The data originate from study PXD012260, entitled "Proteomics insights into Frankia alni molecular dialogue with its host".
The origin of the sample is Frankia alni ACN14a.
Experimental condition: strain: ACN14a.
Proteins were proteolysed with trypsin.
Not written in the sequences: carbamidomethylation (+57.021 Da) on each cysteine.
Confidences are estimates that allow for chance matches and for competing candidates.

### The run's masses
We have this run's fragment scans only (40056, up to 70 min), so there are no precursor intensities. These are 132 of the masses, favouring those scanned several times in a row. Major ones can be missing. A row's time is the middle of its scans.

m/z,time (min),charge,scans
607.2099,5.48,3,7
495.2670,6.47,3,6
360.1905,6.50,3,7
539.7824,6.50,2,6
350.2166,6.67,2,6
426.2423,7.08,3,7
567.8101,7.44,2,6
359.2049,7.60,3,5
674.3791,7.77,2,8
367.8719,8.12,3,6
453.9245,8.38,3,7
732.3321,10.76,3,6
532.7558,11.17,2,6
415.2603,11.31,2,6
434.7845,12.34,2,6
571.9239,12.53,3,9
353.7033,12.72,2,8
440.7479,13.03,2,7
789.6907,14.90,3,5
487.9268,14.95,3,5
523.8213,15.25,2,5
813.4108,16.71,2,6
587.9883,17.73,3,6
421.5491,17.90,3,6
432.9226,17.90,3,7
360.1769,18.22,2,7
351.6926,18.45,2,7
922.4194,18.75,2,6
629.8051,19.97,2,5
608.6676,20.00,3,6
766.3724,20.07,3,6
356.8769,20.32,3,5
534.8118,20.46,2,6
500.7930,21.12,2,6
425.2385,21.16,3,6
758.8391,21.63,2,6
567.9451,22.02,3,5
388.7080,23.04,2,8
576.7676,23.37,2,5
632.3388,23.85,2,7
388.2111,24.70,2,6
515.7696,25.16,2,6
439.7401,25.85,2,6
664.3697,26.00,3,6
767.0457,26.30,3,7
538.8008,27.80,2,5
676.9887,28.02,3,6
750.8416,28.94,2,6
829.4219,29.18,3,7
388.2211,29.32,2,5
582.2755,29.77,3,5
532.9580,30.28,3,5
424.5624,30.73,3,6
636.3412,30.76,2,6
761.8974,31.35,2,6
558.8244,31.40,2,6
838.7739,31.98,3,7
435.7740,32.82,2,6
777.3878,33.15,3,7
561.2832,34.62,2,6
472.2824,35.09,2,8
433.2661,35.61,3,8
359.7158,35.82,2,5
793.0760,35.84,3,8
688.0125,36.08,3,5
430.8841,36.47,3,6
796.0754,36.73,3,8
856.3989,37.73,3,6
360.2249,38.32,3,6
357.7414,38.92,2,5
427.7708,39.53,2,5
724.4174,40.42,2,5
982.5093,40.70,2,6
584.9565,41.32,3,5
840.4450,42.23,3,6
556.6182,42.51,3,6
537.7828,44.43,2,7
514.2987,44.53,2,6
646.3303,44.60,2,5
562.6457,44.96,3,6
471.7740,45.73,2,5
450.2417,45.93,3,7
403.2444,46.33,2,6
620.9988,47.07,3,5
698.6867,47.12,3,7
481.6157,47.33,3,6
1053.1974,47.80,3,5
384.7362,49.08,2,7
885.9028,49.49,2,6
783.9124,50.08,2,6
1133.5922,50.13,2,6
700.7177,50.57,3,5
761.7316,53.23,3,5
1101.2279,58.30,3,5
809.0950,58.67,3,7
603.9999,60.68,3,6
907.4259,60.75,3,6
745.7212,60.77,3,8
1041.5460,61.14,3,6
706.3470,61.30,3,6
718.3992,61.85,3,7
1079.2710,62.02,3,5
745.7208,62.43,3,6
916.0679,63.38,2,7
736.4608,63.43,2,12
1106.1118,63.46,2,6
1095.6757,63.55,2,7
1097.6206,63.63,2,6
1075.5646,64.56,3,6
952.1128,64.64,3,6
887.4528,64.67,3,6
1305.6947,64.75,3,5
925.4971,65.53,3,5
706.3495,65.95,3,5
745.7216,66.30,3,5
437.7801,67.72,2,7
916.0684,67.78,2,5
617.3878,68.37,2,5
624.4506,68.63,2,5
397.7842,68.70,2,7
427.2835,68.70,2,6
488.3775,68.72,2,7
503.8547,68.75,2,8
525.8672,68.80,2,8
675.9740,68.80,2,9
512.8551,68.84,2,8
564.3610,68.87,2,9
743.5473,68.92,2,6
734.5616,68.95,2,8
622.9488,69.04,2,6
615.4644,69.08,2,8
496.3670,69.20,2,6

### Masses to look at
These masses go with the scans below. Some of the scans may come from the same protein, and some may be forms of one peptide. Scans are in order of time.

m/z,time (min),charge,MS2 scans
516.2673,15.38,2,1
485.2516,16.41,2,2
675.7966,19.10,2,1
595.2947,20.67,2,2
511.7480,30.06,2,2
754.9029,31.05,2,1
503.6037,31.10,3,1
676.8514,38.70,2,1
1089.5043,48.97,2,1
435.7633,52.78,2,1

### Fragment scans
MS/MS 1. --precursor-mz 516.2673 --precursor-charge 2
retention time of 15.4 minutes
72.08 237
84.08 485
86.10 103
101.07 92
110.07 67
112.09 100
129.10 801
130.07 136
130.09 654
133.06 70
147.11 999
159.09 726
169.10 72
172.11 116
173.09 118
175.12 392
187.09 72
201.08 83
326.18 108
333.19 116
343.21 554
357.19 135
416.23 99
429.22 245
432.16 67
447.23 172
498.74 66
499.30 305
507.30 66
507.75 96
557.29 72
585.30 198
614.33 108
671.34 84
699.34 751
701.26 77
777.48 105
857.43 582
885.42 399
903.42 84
Peaks accounted for:
m/z 72.08: immonium V
m/z 84.08: immonium K-NH3
m/z 112.09: immonium R-NH3
m/z 129.10: y1-H2O
m/z 130.09: y1-NH3
m/z 147.11: y1
m/z 159.09: immonium W
m/z 173.09: a2
m/z 201.08: b2
m/z 333.19: y2
m/z 357.19: b3
m/z 416.23: y7 2+
m/z 447.23: y4
m/z 507.75: precursor-NH3 2+
m/z 585.30: b5
m/z 699.34: b7
m/z 857.43: a8
m/z 885.42: b8
What it could be:
  AERVEGGWK [0.99]

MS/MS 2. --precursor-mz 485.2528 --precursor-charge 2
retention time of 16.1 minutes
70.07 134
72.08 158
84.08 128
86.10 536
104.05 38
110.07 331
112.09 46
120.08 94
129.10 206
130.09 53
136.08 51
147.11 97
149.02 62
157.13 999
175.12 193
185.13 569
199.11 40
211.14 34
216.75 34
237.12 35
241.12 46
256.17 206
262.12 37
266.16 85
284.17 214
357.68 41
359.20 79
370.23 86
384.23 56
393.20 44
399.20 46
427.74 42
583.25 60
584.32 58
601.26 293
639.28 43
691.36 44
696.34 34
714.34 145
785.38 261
Peaks accounted for:
m/z 84.08: immonium K-NH3
m/z 86.10: immonium L/I
m/z 110.07: immonium H
m/z 129.10: y1-H2O
m/z 130.09: y1-NH3
m/z 147.11: y1
m/z 157.13: a2
m/z 185.13: b2
m/z 256.17: b3
m/z 266.16: y2-H2O
m/z 284.17: y2
m/z 357.68: y6 2+
m/z 393.20: y7 2+
m/z 399.20: y3
m/z 583.25: y5-H2O
m/z 601.26: y5
m/z 714.34: y6
m/z 785.38: y7
What it could be:
  ALAISDDHK [0.99]

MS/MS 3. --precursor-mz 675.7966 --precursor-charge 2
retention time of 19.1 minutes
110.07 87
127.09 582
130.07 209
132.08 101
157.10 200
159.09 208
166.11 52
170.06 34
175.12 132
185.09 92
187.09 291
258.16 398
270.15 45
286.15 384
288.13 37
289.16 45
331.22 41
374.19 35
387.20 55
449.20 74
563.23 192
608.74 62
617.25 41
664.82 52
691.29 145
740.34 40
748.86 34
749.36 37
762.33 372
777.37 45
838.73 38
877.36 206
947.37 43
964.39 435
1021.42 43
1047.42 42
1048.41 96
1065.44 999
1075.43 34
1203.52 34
Peaks accounted for:
m/z 159.09: immonium W
m/z 175.12: y1
m/z 258.16: a2
m/z 286.15: b2
m/z 288.13: internal WT
m/z 289.16: y2
m/z 387.20: b3
m/z 449.20: y3
m/z 563.23: y4
m/z 617.25: y10-H2O 2+
m/z 691.29: y5
m/z 762.33: y6
m/z 877.36: y7
m/z 947.37: y8-NH3
m/z 964.39: y8
m/z 1047.42: y9-H2O
m/z 1048.41: y9-NH3
m/z 1065.44: y9
What it could be:
  VWTSDAQNCNR [0.99]

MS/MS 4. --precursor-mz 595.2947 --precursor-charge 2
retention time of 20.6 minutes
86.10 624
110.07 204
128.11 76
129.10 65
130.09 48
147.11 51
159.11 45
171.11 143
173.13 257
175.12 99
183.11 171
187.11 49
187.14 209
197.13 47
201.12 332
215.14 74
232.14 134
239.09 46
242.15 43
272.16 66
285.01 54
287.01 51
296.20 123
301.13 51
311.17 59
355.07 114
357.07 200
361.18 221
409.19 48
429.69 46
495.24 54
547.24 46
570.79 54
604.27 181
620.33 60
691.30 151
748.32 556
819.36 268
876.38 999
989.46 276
Peaks accounted for:
m/z 86.10: immonium L/I
m/z 171.11: internal IG
m/z 173.13: a2
m/z 175.12: y1
m/z 183.11: b2-H2O
m/z 187.14: internal TI-CO
m/z 197.13: internal TI-H2O
m/z 201.12: b2
m/z 215.14: internal TI
m/z 232.14: y2
m/z 242.15: internal IGA
m/z 272.16: internal TIG
m/z 296.20: b3-H2O
m/z 361.18: y3
m/z 429.69: y10-H2O 2+
m/z 495.24: y11 2+
m/z 547.24: y5
m/z 604.27: y6
m/z 691.30: y7
m/z 748.32: y8
m/z 819.36: y9
m/z 876.38: y10
m/z 989.46: y11
What it could be:
  VTIGAGSGADEGR [0.99]

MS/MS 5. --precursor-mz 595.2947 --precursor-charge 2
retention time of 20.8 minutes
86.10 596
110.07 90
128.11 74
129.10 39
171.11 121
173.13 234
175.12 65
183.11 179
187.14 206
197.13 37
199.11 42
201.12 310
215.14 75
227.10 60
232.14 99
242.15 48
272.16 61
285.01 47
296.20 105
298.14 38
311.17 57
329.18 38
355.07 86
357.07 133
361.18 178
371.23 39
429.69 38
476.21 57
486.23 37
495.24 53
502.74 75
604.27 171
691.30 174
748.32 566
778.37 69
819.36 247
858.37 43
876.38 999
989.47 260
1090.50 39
The same precursor as scan 4 and at about the same time. Shared peaks include that scan's y3, y6, y7, y8, y9, y10, y11 and y11 2+.
Peaks accounted for:
m/z 86.10: immonium L/I
m/z 171.11: internal IG
m/z 173.13: a2
m/z 175.12: y1
m/z 183.11: b2-H2O
m/z 187.14: internal TI-CO
m/z 197.13: internal TI-H2O
m/z 201.12: b2
m/z 215.14: internal TI
m/z 232.14: y2
m/z 242.15: internal IGA
m/z 272.16: internal TIG
m/z 296.20: b3-H2O
m/z 361.18: y3
m/z 371.23: b4
m/z 429.69: y10-H2O 2+
m/z 476.21: y4
m/z 486.23: y11-H2O 2+
m/z 495.24: y11 2+
m/z 604.27: y6
m/z 691.30: y7
m/z 748.32: y8
m/z 819.36: y9
m/z 858.37: y10-H2O
m/z 876.38: y10
m/z 989.47: y11
What it could be:
  VTIGAGSGADEGR [0.99]

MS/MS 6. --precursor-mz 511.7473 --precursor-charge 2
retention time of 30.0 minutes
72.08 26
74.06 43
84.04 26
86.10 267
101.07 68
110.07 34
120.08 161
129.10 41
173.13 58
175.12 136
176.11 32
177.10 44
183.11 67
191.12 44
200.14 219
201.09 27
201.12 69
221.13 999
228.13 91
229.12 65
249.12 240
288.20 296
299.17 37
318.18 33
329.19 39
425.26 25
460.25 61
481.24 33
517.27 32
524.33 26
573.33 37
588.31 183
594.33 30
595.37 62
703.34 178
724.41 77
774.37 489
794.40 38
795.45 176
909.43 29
Peaks accounted for:
m/z 74.06: a1
m/z 86.10: immonium L/I
m/z 120.08: immonium F
m/z 175.12: y1
m/z 221.13: a2
m/z 249.12: b2
m/z 288.20: y2
m/z 517.27: y4
m/z 588.31: y5
m/z 703.34: y6
m/z 774.37: y7
What it could be:
  TFADANDLR [0.99]
Apparently also in the isolation window: LDAELYGNK, 2+, precursor 511.76. Ions: b2 229.12, y3 318.18, y4 481.24, y5 594.33, y7 794.40, y8 909.43

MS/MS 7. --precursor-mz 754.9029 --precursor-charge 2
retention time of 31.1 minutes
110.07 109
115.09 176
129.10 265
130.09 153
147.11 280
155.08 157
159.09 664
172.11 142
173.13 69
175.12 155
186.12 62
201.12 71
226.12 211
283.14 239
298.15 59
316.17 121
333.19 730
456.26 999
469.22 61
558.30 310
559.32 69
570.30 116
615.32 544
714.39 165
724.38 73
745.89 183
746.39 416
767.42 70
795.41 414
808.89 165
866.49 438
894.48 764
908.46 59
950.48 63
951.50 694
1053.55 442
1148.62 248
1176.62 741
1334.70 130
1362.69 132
Peaks accounted for:
m/z 129.10: y1-H2O
m/z 130.09: y1-NH3
m/z 147.11: y1
m/z 155.08: internal GP
m/z 159.09: immonium W
m/z 226.12: internal PQ
m/z 283.14: internal GPQ
m/z 316.17: y2-NH3
m/z 333.19: y2
m/z 456.26: b4
m/z 469.22: internal GPQW
m/z 558.30: y4
m/z 570.30: b6
m/z 615.32: y5
m/z 714.39: y6
m/z 724.38: b8
m/z 745.89: precursor-H2O 2+
m/z 746.39: precursor-NH3 2+
m/z 767.42: a9
m/z 795.41: b9
m/z 866.49: a10
m/z 894.48: b10
m/z 951.50: b11
m/z 1053.55: y11
m/z 1148.62: a13
m/z 1176.62: b13
m/z 1334.70: a14
m/z 1362.69: b14
What it could be:
  RALDGGPGAVGPQWK [0.99]

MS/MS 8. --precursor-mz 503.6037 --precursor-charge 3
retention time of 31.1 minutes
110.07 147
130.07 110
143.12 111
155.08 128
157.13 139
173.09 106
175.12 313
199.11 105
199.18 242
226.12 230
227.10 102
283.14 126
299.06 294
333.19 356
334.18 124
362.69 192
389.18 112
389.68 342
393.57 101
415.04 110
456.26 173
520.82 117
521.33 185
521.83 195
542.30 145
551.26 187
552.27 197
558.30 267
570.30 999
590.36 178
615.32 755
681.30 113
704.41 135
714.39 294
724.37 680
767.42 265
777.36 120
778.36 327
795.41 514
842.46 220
Same neutral mass as scan 7, at another charge and at about the same time. Recurring here: scan 7's b4, b6, b8, b9, y2, y4, y5 and y6.
Peaks accounted for:
m/z 155.08: internal GP
m/z 226.12: internal PQ
m/z 283.14: internal GPQ
m/z 333.19: y2
m/z 334.18: b7 2+
m/z 362.69: b8 2+
m/z 456.26: b4
m/z 542.30: a6
m/z 558.30: y4
m/z 570.30: b6
m/z 615.32: y5
m/z 714.39: y6
m/z 724.37: b8
m/z 767.42: a9
m/z 795.41: b9
m/z 842.46: y8
What it could be:
  RALDGGPGAVGPQWK [0.99]

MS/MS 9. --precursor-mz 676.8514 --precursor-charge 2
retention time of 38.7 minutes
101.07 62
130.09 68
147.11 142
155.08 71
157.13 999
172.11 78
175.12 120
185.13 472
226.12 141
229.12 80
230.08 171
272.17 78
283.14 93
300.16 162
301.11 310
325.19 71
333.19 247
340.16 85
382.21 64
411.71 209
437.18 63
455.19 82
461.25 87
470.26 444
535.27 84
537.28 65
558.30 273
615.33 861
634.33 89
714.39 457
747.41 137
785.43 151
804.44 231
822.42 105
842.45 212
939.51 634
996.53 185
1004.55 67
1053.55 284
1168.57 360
Relative to scan 8, the neutral mass is about 156.10 Da lighter. The peaks in common include that scan's y2, y4, y5, y6 and y8. Shifted by that mass: scan 8's b4 to 300.16 (b3 here).
Peaks accounted for:
m/z 101.07: immonium Q
m/z 130.09: y1-NH3
m/z 147.11: y1
m/z 155.08: internal GP
m/z 157.13: a2
m/z 185.13: b2
m/z 226.12: internal PQ
m/z 229.12: internal LD
m/z 230.08: internal DGG
m/z 283.14: internal GPQ
m/z 300.16: b3
m/z 325.19: internal PGAV
m/z 333.19: y2
m/z 382.21: internal VGPQ
m/z 461.25: y3
m/z 470.26: y9 2+
m/z 558.30: y4
m/z 615.33: y5
m/z 714.39: y6
m/z 785.43: y7
m/z 842.45: y8
m/z 939.51: y9
m/z 996.53: y10
m/z 1053.55: y11
m/z 1168.57: y12
What it could be:
  ALDGGPGAVGPQWK [0.99]

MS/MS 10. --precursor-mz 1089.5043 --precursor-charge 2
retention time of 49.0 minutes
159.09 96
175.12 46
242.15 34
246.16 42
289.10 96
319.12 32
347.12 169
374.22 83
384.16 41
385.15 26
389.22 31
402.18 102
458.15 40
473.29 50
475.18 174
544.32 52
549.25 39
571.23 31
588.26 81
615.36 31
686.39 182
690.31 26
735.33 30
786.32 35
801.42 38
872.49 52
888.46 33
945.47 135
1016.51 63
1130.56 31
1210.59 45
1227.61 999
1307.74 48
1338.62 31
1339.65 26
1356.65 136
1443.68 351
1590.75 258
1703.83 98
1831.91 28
Peaks accounted for:
m/z 159.09: immonium W
m/z 175.12: y1
m/z 242.15: internal QL
m/z 246.16: y2
m/z 289.10: internal CQ
m/z 319.12: a2
m/z 347.12: b2
m/z 374.22: y3
m/z 389.22: internal QLF
m/z 402.18: internal CQL
m/z 458.15: b3-NH3
m/z 473.29: y4
m/z 475.18: b3
m/z 544.32: y5
m/z 549.25: internal CQLF
m/z 571.23: b4-NH3
m/z 588.26: b4
m/z 615.36: y6
m/z 686.39: y7
m/z 735.33: b5
m/z 801.42: y8
m/z 888.46: y9
m/z 945.47: y10
m/z 1016.51: y11
m/z 1130.56: y12
m/z 1210.59: y13-NH3
m/z 1227.61: y13
m/z 1356.65: y14
m/z 1443.68: y15
m/z 1590.75: y16
m/z 1703.83: y17
m/z 1831.91: y18
What it could be:
  WCQLFSEPNAGSDAAAVQAR [0.99]

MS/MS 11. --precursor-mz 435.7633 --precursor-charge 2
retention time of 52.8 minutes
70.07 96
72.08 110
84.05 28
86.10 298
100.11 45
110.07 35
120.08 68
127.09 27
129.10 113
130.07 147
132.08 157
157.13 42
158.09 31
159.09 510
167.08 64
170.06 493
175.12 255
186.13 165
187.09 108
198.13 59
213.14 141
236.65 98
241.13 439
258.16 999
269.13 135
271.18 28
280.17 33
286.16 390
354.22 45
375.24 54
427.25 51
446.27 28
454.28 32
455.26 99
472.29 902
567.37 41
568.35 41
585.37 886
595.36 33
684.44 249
Peaks accounted for:
m/z 70.07: immonium P
m/z 72.08: immonium V
m/z 86.10: immonium L/I
m/z 158.09: y1-NH3
m/z 159.09: immonium W
m/z 175.12: y1
m/z 236.65: y4 2+
m/z 258.16: a2
m/z 271.18: y2-NH3
m/z 286.16: b2
m/z 375.24: y3
m/z 427.25: precursor-NH3 2+
m/z 454.28: y4-H2O
m/z 455.26: y4-NH3
m/z 472.29: y4
m/z 567.37: y5-H2O
m/z 568.35: y5-NH3
m/z 585.37: y5
m/z 684.44: y6
What it could be:
  WVLPSLR [0.99]

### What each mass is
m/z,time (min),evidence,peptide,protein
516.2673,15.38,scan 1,AERVEGGWK,Acyl-CoA dehydrogenase (Q0RIP9)
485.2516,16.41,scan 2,ALAISDDHK,Acyl-CoA dehydrogenase (Q0RIP9)
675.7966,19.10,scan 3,VWTSDAQNCNR,Acyl-CoA dehydrogenase (Q0RIP9)
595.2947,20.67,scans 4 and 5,VTIGAGSGADEGR,Acyl-CoA dehydrogenase (Q0RIP9)
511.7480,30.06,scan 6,TFADANDLR,Acyl-CoA dehydrogenase (Q0RIP9)
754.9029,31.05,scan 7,RALDGGPGAVGPQWK,Acyl-CoA dehydrogenase (Q0RIP9)
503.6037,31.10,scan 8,RALDGGPGAVGPQWK,Acyl-CoA dehydrogenase (Q0RIP9)
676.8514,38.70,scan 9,ALDGGPGAVGPQWK,Acyl-CoA dehydrogenase (Q0RIP9)
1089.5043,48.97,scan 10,WCQLFSEPNAGSDAAAVQAR,Acyl-CoA dehydrogenase (Q0RIP9)
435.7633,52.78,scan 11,WVLPSLR,Acyl-CoA dehydrogenase (Q0RIP9)

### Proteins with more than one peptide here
- Scans 1, 2, 3, 4, 5, 6, 7, 8, 9, 10 and 11: 9 peptides of Acyl-CoA dehydrogenase (FRAAL3976, Q0RIP9). These scans cover residues 47-55, 63-71, 76-90, 493-499, 504-532, 538-548 and 626-638 of its 764 residues.